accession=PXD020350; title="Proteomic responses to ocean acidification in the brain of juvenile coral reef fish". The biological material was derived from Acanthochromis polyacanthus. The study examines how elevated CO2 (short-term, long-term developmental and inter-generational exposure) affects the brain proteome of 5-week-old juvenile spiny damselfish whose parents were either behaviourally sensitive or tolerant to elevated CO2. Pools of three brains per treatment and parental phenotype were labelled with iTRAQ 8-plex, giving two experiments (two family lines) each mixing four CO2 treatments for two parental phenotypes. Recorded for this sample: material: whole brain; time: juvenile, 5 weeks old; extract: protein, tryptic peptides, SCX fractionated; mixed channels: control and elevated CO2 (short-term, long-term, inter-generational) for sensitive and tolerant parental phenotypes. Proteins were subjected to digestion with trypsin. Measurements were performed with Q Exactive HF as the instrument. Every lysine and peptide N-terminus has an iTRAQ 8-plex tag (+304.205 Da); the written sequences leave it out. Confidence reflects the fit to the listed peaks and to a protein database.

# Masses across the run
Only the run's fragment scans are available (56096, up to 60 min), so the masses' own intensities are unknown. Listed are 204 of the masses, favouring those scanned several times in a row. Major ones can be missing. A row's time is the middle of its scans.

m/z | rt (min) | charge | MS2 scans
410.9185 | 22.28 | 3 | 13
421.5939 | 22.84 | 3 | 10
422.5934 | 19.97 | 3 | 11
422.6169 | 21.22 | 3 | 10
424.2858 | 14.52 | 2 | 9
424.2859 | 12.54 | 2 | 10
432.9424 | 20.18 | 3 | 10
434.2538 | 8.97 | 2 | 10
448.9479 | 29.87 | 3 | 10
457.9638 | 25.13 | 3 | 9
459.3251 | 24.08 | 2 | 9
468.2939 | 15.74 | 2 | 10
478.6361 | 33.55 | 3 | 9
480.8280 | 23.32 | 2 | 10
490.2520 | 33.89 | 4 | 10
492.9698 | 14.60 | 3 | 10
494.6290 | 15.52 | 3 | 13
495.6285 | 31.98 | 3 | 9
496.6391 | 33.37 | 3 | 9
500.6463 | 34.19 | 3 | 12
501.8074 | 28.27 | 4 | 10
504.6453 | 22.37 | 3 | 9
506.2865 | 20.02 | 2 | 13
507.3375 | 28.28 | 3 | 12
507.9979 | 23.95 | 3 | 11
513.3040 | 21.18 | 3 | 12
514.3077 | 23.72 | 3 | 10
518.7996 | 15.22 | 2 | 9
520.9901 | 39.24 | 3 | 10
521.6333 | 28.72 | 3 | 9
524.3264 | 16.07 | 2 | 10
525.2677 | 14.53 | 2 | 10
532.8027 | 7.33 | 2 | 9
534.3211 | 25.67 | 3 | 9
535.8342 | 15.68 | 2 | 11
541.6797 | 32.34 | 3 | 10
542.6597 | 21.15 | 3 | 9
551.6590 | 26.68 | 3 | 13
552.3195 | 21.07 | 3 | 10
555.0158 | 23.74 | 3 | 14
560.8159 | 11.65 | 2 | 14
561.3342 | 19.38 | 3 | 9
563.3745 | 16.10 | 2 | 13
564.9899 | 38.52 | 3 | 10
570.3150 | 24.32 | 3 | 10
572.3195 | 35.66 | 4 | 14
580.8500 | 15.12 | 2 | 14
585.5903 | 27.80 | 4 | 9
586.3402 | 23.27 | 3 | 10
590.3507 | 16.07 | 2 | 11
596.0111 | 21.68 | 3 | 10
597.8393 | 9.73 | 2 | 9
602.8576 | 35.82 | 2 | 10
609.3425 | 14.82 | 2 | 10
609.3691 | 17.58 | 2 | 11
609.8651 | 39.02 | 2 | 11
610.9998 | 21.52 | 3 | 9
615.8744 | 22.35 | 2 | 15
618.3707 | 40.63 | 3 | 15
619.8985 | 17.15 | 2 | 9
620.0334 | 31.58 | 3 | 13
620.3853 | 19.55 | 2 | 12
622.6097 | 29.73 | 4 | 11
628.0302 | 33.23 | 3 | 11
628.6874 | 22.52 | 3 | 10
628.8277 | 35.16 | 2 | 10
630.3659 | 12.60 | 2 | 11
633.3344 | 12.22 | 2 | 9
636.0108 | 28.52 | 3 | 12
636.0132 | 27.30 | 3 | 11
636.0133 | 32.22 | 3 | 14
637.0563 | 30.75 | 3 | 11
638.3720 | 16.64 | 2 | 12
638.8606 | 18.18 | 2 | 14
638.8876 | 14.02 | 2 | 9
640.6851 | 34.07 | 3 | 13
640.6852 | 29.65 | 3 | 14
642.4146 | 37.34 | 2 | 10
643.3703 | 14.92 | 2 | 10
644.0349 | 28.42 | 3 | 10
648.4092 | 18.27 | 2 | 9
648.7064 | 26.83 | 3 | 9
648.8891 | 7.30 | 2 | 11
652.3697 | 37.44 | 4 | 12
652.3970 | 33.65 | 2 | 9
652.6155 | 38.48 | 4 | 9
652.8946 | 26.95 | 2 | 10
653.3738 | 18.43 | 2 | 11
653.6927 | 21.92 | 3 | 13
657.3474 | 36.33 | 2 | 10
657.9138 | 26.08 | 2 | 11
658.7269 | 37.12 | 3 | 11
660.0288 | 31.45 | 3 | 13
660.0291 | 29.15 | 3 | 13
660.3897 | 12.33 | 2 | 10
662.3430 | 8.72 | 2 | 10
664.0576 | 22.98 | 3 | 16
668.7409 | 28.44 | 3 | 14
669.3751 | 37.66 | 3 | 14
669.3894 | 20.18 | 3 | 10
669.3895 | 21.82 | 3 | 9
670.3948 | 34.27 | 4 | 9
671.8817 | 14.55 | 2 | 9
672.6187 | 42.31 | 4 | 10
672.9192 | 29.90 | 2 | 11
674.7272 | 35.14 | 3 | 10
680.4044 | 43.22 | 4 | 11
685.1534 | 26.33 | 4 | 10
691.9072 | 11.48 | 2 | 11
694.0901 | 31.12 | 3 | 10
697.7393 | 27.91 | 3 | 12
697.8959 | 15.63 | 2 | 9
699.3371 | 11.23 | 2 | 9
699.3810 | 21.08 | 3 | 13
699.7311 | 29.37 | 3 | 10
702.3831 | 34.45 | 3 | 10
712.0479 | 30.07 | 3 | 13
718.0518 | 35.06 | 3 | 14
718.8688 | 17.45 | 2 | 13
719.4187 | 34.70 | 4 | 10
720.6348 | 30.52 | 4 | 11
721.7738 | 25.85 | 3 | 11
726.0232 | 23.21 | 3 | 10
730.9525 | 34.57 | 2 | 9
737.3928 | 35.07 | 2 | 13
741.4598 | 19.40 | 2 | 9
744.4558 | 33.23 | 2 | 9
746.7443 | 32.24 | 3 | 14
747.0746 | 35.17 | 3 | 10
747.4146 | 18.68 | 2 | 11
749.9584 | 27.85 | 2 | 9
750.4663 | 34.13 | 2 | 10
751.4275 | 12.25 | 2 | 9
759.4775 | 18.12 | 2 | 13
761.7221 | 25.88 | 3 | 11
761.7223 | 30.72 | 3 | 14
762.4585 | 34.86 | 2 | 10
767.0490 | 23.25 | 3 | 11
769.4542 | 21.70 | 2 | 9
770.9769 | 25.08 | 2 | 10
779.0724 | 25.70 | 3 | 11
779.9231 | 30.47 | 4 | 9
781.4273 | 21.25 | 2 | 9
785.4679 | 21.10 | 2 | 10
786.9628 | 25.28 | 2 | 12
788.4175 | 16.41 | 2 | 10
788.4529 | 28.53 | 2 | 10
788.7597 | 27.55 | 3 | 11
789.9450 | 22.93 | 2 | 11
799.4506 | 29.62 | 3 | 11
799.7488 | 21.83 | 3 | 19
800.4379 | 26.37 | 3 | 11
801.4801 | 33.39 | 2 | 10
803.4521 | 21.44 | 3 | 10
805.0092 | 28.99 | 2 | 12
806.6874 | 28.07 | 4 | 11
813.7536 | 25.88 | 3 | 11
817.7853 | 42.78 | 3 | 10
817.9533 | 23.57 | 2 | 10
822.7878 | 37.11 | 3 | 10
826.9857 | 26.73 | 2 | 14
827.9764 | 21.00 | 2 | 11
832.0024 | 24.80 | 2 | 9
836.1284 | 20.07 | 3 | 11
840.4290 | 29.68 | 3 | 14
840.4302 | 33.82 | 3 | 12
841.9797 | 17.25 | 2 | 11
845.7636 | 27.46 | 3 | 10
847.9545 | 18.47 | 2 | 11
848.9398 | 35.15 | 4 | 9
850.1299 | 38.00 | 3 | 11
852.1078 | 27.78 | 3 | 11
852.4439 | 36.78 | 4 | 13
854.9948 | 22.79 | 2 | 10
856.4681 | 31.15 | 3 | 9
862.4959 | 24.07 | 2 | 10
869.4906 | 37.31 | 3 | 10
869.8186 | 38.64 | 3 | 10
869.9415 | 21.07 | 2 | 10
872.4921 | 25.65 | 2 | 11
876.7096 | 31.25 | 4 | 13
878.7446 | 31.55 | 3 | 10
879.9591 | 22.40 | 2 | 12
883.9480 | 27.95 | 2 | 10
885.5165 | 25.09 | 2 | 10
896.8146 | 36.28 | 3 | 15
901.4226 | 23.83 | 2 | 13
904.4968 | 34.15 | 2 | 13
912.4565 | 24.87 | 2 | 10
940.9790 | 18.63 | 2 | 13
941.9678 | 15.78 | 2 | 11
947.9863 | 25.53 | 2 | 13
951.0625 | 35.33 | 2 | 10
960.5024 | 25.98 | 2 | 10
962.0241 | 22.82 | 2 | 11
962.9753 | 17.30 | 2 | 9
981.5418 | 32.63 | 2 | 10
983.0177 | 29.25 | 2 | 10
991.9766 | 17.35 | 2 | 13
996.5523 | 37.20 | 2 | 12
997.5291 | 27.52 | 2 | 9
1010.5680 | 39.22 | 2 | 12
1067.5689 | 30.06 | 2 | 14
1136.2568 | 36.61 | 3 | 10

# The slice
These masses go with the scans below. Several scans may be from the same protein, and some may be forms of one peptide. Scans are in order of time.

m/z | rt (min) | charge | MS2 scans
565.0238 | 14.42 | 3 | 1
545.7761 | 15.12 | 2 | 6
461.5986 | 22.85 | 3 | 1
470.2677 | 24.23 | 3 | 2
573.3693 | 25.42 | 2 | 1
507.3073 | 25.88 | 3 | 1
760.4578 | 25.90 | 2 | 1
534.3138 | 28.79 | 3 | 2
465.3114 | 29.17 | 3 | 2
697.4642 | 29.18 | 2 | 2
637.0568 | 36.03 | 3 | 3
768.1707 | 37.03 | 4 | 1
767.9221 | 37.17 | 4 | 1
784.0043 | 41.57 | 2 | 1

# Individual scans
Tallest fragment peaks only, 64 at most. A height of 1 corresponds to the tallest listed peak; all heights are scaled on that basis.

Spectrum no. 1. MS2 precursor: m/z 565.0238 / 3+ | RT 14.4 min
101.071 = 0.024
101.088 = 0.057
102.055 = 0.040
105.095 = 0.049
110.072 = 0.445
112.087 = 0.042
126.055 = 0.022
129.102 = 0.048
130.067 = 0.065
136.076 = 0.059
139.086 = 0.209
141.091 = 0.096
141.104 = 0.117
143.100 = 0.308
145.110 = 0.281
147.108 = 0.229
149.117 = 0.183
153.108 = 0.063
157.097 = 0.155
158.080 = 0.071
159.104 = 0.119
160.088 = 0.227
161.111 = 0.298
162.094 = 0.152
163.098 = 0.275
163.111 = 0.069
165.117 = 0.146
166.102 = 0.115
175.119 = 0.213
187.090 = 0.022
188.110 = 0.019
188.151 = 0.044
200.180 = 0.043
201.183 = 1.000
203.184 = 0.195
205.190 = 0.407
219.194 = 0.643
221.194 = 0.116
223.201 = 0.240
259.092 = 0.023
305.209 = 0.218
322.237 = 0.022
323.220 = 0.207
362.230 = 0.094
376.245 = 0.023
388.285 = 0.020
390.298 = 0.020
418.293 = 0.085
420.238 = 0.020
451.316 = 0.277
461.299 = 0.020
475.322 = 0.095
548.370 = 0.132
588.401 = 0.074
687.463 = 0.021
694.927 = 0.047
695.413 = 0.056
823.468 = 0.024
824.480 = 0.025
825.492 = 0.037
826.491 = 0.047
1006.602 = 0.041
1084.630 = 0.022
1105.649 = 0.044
Marked peaks:
451.316	y1
305.209	intact tag
548.370	y2
475.322	b2
362.230	b1
588.401	b3
1105.649	y7
112.087	R-NH3 immonium
1006.602	y6
687.463	b4
Candidate sequences:
  GLIVTSNRPK (90%)
Protein: Enoyl-CoA delta isomerase 1, mitochondrial (A0A3Q1FJV8)

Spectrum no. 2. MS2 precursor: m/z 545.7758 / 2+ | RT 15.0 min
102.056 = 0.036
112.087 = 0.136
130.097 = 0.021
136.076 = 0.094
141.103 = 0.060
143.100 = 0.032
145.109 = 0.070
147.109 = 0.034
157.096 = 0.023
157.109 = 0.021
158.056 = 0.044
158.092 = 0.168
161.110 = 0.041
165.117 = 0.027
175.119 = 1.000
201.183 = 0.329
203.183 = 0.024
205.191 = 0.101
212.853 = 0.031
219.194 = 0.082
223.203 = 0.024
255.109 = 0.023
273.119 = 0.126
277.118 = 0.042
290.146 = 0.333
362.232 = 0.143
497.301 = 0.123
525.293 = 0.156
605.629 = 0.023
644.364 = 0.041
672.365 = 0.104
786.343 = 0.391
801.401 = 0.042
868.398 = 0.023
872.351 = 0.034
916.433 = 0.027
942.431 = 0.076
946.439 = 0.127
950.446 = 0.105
Marked peaks: none
Candidate sequences: not identified

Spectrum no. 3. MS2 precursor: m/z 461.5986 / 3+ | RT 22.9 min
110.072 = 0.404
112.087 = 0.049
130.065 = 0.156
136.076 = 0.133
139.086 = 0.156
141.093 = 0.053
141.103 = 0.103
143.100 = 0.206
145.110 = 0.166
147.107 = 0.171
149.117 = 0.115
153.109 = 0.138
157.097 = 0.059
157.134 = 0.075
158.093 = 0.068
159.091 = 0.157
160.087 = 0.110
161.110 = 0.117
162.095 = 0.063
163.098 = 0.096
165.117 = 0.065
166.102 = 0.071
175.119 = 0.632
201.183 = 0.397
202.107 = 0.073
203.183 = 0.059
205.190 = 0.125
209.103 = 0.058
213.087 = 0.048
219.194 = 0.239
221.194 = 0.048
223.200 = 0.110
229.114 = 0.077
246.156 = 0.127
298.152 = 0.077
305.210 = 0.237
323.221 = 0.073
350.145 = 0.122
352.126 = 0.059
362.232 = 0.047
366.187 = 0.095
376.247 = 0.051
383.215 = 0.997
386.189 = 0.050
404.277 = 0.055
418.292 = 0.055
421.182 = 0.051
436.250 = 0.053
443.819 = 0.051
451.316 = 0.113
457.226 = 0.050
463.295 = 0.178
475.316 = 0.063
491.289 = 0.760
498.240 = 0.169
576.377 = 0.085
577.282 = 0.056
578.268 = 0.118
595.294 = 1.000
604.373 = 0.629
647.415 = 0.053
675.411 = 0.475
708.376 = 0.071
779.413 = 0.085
Marked peaks:
595.294	y5
383.215	y3
491.289	b1
175.119	y1
604.373	b2
675.411	b3
110.072	H immonium
305.210	intact tag
463.295	a1
498.240	y4
159.091	W immonium
246.156	y2
350.145	internal PDH
578.268	y5-NH3
366.187	y3-NH3
779.413	y7
576.377	a2
298.152	y5^2+
708.376	y6
158.093	y1-NH3
209.103	internal HA
577.282	y5-H2O
647.415	a3
421.182	internal PDHA
112.087	R-NH3 immonium
213.087	internal PD
Candidate sequences:
  WLAIPDHAR (99%)
Protein: Enoyl-CoA delta isomerase 1, mitochondrial (A0A3Q1FJV8)

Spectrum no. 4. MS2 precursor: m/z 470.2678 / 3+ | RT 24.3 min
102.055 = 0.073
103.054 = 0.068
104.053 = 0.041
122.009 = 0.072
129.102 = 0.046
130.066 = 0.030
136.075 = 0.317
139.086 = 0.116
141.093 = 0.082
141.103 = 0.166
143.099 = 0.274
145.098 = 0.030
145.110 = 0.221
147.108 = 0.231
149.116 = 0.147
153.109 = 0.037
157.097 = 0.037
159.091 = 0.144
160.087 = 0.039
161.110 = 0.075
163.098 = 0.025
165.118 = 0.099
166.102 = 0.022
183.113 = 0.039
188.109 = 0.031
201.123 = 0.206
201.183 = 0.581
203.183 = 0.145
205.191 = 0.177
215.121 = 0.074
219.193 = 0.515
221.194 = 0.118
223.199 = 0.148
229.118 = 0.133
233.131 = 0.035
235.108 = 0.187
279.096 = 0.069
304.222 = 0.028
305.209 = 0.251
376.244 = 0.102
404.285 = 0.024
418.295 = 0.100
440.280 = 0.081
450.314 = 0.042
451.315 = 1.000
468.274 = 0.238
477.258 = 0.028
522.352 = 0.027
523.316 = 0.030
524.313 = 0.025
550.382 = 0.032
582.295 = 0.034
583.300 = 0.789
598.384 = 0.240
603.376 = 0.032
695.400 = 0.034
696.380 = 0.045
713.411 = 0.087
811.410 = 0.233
Marked peaks: none
Candidate sequences: unidentified

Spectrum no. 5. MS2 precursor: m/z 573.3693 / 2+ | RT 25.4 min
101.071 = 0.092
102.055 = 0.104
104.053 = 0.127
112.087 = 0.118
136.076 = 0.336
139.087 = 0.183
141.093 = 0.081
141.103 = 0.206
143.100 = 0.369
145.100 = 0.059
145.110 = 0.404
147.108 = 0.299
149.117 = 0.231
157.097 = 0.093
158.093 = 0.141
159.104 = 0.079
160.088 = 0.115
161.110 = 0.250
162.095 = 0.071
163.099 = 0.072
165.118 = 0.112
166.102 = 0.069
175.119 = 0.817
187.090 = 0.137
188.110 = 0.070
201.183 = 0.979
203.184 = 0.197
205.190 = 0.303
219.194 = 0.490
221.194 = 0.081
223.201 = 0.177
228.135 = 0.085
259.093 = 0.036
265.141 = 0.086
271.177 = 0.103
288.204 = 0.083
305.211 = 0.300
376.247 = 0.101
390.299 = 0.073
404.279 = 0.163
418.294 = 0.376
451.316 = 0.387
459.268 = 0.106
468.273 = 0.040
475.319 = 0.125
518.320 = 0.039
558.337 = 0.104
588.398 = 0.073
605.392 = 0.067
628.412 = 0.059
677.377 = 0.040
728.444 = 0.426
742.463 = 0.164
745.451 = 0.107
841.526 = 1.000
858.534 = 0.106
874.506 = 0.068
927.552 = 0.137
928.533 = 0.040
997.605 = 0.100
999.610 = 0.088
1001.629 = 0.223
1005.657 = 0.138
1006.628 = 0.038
Marked peaks:
175.119	y1
728.444	y7
418.294	b1
305.211	intact tag
158.093	y1-NH3
475.319	b2
112.087	R-NH3 immonium
858.534	b6
459.268	y4
558.337	y5
271.177	y2-NH3
288.204	y2
390.299	a1
588.398	b3
Candidate sequences:
  LGIVGNIR (85%)
Protein: Protein kinase C delta type (A0A3Q1GGC3)

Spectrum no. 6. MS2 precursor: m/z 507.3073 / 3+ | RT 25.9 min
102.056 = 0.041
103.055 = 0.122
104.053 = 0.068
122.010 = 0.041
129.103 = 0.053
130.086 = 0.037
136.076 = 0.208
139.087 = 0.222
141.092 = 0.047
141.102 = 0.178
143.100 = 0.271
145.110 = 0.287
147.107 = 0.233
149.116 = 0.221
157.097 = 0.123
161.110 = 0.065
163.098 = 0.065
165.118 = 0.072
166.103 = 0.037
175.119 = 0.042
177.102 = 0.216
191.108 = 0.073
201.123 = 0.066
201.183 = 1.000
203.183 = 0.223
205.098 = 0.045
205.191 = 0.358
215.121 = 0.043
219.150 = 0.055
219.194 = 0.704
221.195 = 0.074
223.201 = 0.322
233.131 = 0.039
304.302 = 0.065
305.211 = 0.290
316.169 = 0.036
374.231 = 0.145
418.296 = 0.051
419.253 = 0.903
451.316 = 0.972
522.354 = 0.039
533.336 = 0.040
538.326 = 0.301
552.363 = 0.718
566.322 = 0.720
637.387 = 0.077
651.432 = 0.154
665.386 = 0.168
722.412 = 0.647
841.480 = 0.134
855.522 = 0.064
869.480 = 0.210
Marked peaks:
451.316	y1
419.253	b1
566.322	b2
552.363	y2
722.412	b4
538.326	a2
305.211	intact tag
177.102	internal GF-CO
869.480	b5
665.386	b3
651.432	y3
841.480	a5
157.097	internal VG
201.123	internal VT
855.522	y5
129.103	internal VG-CO
205.098	internal GF
Candidate sequences:
  NFVGFVTK (99%)
Protein: Enoyl-CoA delta isomerase 1, mitochondrial (A0A3Q1FJV8)

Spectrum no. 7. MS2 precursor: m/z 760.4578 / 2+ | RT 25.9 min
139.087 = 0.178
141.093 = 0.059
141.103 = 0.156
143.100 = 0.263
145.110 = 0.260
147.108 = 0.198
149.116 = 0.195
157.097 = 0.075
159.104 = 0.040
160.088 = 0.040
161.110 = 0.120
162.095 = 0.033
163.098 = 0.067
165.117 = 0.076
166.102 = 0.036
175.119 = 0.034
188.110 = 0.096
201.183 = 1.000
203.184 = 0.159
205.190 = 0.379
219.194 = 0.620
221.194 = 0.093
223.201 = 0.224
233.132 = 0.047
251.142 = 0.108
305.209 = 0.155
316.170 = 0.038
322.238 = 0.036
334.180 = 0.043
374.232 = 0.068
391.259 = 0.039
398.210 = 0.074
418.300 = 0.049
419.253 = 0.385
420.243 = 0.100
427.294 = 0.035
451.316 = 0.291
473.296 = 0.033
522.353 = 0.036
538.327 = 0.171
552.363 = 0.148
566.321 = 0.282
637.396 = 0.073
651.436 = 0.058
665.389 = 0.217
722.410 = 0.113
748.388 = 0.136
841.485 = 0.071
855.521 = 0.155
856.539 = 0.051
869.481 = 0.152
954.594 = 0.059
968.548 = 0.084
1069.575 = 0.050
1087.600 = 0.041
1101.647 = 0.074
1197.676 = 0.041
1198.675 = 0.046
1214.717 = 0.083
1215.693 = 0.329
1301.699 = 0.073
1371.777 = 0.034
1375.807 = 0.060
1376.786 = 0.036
The same neutral mass as scan 6, in a different charge state and at about the same time. Shared peaks include that scan's b2, b3, b4, b5, y1, y2, y3 and y5.
Marked peaks:
419.253	b1
451.316	y1
566.321	b2
665.389	b3
538.327	a2
305.209	intact tag
855.521	y5
869.481	b5
552.363	y2
722.410	b4
968.548	b6
1101.647	y7
637.396	a3
841.485	a5
954.594	y6
651.436	y3
391.259	a1
Candidate sequences:
  NFVGFVTK (99%)
Protein: Enoyl-CoA delta isomerase 1, mitochondrial (A0A3Q1FJV8)

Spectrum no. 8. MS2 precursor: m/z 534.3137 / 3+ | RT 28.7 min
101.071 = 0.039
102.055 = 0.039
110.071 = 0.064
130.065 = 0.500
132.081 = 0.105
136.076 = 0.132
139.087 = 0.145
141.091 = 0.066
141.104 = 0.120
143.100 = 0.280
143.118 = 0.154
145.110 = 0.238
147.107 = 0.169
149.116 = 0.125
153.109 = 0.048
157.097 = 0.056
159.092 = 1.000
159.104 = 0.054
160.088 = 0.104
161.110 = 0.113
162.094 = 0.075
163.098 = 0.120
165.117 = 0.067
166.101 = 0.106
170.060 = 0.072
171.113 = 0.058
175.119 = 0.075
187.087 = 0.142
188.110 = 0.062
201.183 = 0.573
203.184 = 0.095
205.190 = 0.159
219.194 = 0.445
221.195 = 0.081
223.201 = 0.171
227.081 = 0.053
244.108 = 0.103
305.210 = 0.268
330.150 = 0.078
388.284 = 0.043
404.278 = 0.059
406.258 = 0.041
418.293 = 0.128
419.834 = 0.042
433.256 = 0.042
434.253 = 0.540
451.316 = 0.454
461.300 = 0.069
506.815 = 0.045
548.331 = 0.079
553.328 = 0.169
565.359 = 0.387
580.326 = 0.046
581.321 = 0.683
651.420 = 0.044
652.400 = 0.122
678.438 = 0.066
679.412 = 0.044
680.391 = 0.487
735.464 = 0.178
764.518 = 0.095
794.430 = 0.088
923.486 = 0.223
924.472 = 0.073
Marked peaks:
159.092	W immonium
581.321	b2
434.253	b1
680.391	b3
451.316	y1
565.359	y2
305.210	intact tag
923.486	b5
735.464	y4
553.328	a2
143.118	internal GL-CO
652.400	a3
244.108	internal WG
548.331	y2-NH3
678.438	y3
171.113	internal GL
406.258	a1
102.055	E immonium
Candidate sequences:
  EFVWGLNK (99%)
Protein: Protein kinase C delta type (A0A3Q1GGC3)

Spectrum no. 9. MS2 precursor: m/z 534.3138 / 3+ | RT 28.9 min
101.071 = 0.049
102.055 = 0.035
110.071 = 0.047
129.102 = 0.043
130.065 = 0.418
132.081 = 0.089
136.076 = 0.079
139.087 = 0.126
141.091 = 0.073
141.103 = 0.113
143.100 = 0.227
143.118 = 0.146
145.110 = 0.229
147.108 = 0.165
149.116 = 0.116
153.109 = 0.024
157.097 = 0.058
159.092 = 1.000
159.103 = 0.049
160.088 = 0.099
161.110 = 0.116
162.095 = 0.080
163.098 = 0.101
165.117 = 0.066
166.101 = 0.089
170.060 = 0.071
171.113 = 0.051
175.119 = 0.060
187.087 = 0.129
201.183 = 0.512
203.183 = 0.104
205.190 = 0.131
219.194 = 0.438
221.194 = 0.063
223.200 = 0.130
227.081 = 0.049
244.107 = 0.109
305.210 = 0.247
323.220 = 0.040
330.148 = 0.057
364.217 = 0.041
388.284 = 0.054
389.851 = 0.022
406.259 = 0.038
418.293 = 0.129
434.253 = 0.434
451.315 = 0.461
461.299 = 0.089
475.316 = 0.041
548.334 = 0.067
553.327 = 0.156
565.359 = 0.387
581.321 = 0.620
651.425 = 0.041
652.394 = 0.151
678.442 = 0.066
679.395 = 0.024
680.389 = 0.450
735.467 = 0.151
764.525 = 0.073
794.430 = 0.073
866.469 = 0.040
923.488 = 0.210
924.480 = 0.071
Same precursor as scan 8 and at about the same time. Shared peaks include that scan's b1, b2, b3, b5, y1, y2, y3 and y4.
Marked peaks:
159.092	W immonium
581.321	b2
451.315	y1
680.389	b3
434.253	b1
565.359	y2
305.210	intact tag
923.488	b5
553.327	a2
735.467	y4
652.394	a3
143.118	internal GL-CO
244.107	internal WG
548.334	y2-NH3
678.442	y3
171.113	internal GL
866.469	b4
406.259	a1
102.055	E immonium
Candidate sequences:
  EFVWGLNK (99%)
Protein: Protein kinase C delta type (A0A3Q1GGC3)

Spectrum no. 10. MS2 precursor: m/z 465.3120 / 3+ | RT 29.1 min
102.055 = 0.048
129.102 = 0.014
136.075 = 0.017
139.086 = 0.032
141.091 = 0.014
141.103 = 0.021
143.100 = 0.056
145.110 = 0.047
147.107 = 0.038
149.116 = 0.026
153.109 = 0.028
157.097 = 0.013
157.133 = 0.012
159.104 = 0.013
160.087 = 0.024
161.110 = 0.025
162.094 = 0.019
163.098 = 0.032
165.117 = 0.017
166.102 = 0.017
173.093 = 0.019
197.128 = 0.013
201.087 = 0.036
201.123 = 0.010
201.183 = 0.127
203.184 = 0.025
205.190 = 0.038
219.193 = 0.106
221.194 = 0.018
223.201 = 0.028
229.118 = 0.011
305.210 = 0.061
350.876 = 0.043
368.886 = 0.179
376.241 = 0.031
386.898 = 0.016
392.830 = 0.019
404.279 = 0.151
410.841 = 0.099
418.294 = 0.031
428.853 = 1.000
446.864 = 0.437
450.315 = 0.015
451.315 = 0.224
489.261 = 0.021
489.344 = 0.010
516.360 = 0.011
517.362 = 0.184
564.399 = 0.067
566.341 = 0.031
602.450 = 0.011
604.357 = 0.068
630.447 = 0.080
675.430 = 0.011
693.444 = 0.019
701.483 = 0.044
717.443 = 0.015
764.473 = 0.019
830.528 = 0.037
Marked peaks:
451.315	y1
517.362	b2
404.279	b1
630.447	b3
564.399	y2
305.210	intact tag
102.055	E immonium
701.483	b4
830.528	b5
764.473	y4
693.444	y3
675.430	y3-H2O
602.450	a3
Candidate sequences:
  VLLAELK (99%)
Protein: Protein kinase C delta type (A0A3Q1GGC3)

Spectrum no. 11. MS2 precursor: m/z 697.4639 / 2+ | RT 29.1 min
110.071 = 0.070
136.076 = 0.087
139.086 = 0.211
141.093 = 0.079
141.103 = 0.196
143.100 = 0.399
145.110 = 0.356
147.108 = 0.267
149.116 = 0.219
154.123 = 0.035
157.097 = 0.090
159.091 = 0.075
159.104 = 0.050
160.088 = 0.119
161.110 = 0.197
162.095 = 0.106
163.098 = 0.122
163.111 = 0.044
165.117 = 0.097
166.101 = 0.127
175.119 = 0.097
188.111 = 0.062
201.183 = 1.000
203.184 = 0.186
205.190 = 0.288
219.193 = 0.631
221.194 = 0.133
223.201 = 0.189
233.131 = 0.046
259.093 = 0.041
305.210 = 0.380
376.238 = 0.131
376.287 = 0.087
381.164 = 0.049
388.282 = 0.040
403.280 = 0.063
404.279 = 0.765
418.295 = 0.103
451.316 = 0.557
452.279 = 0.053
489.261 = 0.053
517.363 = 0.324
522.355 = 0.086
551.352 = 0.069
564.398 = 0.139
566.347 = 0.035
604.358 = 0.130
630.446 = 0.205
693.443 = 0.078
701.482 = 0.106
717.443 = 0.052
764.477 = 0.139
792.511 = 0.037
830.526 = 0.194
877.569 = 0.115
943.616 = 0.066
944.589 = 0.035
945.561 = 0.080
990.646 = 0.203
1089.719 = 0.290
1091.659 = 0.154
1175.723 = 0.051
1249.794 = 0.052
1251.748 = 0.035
Same neutral mass as scan 10, at another charge and at about the same time. Shared peaks include that scan's b2, b3, b4, b5, y1, y2, y3 and y4.
Marked peaks:
404.279	b1
451.316	y1
305.210	intact tag
517.363	b2
630.446	b3
990.646	y6
830.526	b5
564.398	y2
764.477	y4
877.569	y5
701.482	b4
376.287	a1
693.443	y3
943.616	b6
Candidate sequences:
  VLLAELK (99%)
Protein: Protein kinase C delta type (A0A3Q1GGC3)

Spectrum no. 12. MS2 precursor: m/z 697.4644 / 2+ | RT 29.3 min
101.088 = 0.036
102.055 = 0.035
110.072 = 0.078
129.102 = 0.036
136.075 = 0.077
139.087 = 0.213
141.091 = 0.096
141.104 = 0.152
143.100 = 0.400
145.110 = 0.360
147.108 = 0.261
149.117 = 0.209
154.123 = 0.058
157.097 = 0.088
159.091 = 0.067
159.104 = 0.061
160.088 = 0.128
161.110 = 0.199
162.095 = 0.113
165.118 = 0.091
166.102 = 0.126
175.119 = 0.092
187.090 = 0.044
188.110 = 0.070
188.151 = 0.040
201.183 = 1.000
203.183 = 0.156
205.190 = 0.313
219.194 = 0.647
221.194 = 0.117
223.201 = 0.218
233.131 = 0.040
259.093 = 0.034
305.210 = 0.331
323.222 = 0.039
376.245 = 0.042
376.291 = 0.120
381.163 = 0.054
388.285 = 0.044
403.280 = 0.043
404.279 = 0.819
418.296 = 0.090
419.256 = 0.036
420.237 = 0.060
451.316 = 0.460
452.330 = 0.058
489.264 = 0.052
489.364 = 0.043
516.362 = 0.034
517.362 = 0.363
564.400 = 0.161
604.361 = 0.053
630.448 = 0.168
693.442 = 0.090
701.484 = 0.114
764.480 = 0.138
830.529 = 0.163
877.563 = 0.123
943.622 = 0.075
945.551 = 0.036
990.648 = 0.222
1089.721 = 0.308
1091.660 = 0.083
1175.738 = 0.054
The same neutral mass as scan 10, in a different charge state and at about the same time. The peaks in common include that scan's b2, b3, b4, b5, y1, y2, y3 and y4.
Marked peaks:
404.279	b1
451.316	y1
517.362	b2
305.210	intact tag
990.648	y6
630.448	b3
830.529	b5
564.400	y2
764.480	y4
877.563	y5
701.484	b4
693.442	y3
489.364	a2
102.055	E immonium
Candidate sequences:
  VLLAELK (99%)
Protein: Protein kinase C delta type (A0A3Q1GGC3)

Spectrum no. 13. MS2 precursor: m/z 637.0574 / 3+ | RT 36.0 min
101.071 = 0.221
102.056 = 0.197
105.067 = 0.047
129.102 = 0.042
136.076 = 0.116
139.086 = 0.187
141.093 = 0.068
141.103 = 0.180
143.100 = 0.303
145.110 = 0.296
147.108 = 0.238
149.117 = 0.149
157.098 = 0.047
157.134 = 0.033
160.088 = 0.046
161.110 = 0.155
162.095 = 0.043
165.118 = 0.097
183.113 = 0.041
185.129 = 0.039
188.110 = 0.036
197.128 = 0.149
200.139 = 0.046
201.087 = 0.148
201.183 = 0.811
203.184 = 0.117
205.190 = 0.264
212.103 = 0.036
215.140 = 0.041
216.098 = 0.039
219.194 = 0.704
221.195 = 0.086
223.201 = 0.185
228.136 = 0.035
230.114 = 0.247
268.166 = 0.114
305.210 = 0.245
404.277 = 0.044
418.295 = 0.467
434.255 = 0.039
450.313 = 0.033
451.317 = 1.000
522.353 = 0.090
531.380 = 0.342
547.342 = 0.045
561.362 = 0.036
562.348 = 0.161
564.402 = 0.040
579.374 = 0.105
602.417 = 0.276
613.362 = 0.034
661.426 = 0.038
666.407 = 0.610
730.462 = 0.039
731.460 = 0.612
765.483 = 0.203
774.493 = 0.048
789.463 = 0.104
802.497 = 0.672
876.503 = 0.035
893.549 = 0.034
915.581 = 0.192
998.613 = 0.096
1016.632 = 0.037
Marked peaks:
451.317	y1
802.497	b5
731.460	b4
666.407	y3
418.295	b1
531.380	b2
602.417	b3
230.114	internal TQ
305.210	intact tag
101.071	Q immonium
765.483	y4
102.056	E immonium
915.581	b6
562.348	y2-NH3
197.128	internal LT-H2O
201.087	internal AE
579.374	y2
998.613	b7-H2O
200.139	internal QV-CO
215.140	internal LT
216.098	internal SQ
185.129	internal LA
1016.632	b7
212.103	internal TQ-H2O
561.362	y2-H2O
228.136	internal QV
876.503	y5-NH3
157.134	internal LA-CO
Candidate sequences:
  LLAEALTQVSQK (99%)
Protein: Protein kinase C delta type (A0A3Q1GGC3)

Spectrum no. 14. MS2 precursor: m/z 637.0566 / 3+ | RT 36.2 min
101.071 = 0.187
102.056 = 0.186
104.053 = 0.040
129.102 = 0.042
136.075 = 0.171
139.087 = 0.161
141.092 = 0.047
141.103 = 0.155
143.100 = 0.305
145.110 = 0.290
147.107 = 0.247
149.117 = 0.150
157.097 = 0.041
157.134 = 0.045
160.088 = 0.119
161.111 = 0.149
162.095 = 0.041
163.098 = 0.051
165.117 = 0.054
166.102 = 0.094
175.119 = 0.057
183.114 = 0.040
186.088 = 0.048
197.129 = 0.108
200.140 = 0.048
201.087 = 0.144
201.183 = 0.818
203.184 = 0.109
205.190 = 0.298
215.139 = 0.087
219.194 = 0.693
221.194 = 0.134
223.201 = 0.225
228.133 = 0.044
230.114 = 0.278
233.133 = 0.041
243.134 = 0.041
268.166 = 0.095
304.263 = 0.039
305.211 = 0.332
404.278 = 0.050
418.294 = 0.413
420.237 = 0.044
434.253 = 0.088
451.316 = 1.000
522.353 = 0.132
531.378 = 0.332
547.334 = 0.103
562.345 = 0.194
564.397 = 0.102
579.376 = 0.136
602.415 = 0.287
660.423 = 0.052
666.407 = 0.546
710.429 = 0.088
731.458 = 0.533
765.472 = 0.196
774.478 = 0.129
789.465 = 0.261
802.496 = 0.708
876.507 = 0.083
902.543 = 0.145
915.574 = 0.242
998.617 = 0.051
The same precursor as scan 13 and at about the same time. Recurring here: that scan's b3, b4, b5, b6, y1, y2, y3 and y4.
Marked peaks:
451.316	y1
802.496	b5
666.407	y3
731.458	b4
418.294	b1
531.378	b2
305.211	intact tag
602.415	b3
915.574	b6
765.472	y4
562.345	y2-NH3
101.071	Q immonium
102.056	E immonium
579.376	y2
876.507	y5-NH3
998.617	b7-H2O
Candidate sequences:
  LLAEALTQVSQK (99%)
Protein: Protein kinase C delta type (A0A3Q1GGC3)

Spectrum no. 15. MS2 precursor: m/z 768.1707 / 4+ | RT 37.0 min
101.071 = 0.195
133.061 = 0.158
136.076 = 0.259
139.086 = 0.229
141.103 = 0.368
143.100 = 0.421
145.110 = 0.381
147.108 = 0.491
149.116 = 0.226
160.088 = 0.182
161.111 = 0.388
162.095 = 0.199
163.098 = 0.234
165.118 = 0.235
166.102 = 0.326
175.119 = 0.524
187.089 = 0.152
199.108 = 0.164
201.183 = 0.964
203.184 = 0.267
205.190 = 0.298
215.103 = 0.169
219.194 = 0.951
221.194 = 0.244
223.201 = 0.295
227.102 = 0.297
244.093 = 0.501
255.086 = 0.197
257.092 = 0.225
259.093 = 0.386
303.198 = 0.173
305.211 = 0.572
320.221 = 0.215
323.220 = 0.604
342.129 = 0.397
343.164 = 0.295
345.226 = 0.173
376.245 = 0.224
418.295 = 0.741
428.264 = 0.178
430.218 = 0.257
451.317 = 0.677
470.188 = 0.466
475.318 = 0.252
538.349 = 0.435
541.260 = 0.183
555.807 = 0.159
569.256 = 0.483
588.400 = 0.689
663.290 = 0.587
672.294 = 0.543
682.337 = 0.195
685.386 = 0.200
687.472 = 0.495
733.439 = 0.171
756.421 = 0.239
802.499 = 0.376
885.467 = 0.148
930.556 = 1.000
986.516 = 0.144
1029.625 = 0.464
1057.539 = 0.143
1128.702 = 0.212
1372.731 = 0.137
Marked peaks:
930.556	b6
418.295	b1
588.400	b3
451.317	y1
305.211	intact tag
687.472	b4
569.256	internal PEDQV
470.188	internal PEDQ
1029.625	b7
538.349	y2
342.129	internal PED
802.499	b5
343.164	internal VDQ
475.318	b2
756.421	y4
1128.702	b8
685.386	y3
682.337	internal PEDQVL
101.071	Q immonium
885.467	y5
986.516	y6
1057.539	y7
1372.731	y10
Candidate sequences:
  IGLVDQVVPEDQVLTTATEAM(ox)SK via the M+1 peak (95%)
Protein: Enoyl-CoA delta isomerase 1, mitochondrial (A0A3Q1FJV8)

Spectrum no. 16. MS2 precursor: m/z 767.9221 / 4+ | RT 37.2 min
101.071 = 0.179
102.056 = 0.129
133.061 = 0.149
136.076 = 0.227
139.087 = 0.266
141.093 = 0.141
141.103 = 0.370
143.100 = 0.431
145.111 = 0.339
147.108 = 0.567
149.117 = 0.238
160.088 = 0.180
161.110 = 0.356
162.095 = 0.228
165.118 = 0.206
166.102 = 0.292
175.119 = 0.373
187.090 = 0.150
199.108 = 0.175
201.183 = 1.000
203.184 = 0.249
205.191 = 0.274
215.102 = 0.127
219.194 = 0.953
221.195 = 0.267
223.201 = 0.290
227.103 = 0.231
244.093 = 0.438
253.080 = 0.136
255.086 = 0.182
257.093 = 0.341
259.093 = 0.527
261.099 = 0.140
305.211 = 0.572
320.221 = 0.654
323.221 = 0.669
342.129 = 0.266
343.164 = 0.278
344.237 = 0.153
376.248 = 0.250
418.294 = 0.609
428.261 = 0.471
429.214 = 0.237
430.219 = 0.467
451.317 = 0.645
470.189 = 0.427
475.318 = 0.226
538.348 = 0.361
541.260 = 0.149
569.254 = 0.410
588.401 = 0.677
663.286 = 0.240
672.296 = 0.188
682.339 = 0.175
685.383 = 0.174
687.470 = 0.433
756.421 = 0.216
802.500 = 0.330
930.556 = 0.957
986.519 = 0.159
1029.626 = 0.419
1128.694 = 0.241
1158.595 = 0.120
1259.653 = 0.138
Marked peaks:
930.556	b6
588.401	b3
451.317	y1
418.294	b1
305.211	intact tag
687.470	b4
470.189	internal PEDQ
1029.626	b7
569.254	internal PEDQV
538.348	y2
802.500	b5
343.164	internal VDQ
342.129	internal PED
1128.694	b8
475.318	b2
756.421	y4
101.071	Q immonium
682.339	internal PEDQVL
685.383	y3
986.519	y6
1259.653	y9
102.056	E immonium
1158.595	y8
Candidate sequences:
  IGLVDQVVPEDQVLTTATEAM(ox)SK (99%)
Protein: Enoyl-CoA delta isomerase 1, mitochondrial (A0A3Q1FJV8)

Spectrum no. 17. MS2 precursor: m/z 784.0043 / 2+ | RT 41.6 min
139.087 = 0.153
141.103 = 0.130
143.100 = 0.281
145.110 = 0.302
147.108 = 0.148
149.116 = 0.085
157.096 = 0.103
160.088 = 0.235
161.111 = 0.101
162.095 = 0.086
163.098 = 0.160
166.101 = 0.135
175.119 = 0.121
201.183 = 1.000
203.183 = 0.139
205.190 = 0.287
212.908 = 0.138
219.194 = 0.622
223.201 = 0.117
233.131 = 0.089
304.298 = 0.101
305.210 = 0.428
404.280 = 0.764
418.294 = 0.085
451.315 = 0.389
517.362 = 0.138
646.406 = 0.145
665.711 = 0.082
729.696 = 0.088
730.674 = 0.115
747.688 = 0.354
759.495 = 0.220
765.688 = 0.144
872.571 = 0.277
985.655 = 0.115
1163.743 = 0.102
Marked peaks:
404.280	b1
305.210	intact tag
451.315	y1
872.571	b5
759.495	b4
646.406	b3
517.362	b2
985.655	b6
1163.743	y7
Candidate sequences:
  VLEILLMK (99%)
Protein: Protein kinase C delta type (A0A3Q1GGC3)

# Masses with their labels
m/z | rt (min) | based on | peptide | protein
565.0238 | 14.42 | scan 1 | GLIVTSNRPK | Enoyl-CoA delta isomerase 1, mitochondrial (A0A3Q1FJV8)
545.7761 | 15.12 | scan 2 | not assigned | -
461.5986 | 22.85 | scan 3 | WLAIPDHAR | Enoyl-CoA delta isomerase 1, mitochondrial (A0A3Q1FJV8)
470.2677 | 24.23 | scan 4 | not assigned | -
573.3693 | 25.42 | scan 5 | LGIVGNIR | Protein kinase C delta type (A0A3Q1GGC3)
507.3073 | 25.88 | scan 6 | NFVGFVTK | Enoyl-CoA delta isomerase 1, mitochondrial (A0A3Q1FJV8)
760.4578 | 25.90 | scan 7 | NFVGFVTK | Enoyl-CoA delta isomerase 1, mitochondrial (A0A3Q1FJV8)
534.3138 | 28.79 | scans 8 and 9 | EFVWGLNK | Protein kinase C delta type (A0A3Q1GGC3)
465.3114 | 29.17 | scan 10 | VLLAELK | Protein kinase C delta type (A0A3Q1GGC3)
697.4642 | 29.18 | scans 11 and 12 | VLLAELK | Protein kinase C delta type (A0A3Q1GGC3)
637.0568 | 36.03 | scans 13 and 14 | LLAEALTQVSQK | Protein kinase C delta type (A0A3Q1GGC3)
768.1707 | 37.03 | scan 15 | IGLVDQVVPEDQVLTTATEAM(ox)SK via the M+1 peak | Enoyl-CoA delta isomerase 1, mitochondrial (A0A3Q1FJV8)
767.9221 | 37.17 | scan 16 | IGLVDQVVPEDQVLTTATEAM(ox)SK | Enoyl-CoA delta isomerase 1, mitochondrial (A0A3Q1FJV8)
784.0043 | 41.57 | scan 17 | VLEILLMK | Protein kinase C delta type (A0A3Q1GGC3)

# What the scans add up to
- Scans 1, 3, 6, 7, 15 and 16: 4 peptides of Enoyl-CoA delta isomerase 1, mitochondrial (A0A3Q1FJV8). These scans cover residues 91-100, 218-249 and 274-281 of its 300 residues.
- Scans 5, 8, 9, 10, 11, 12, 13, 14 and 17: 5 peptides of Protein kinase C delta type (A0A3Q1GGC3). These scans cover residues 66-73, 175-182, 284-295, 371-377 and 599-606 of its 684 residues.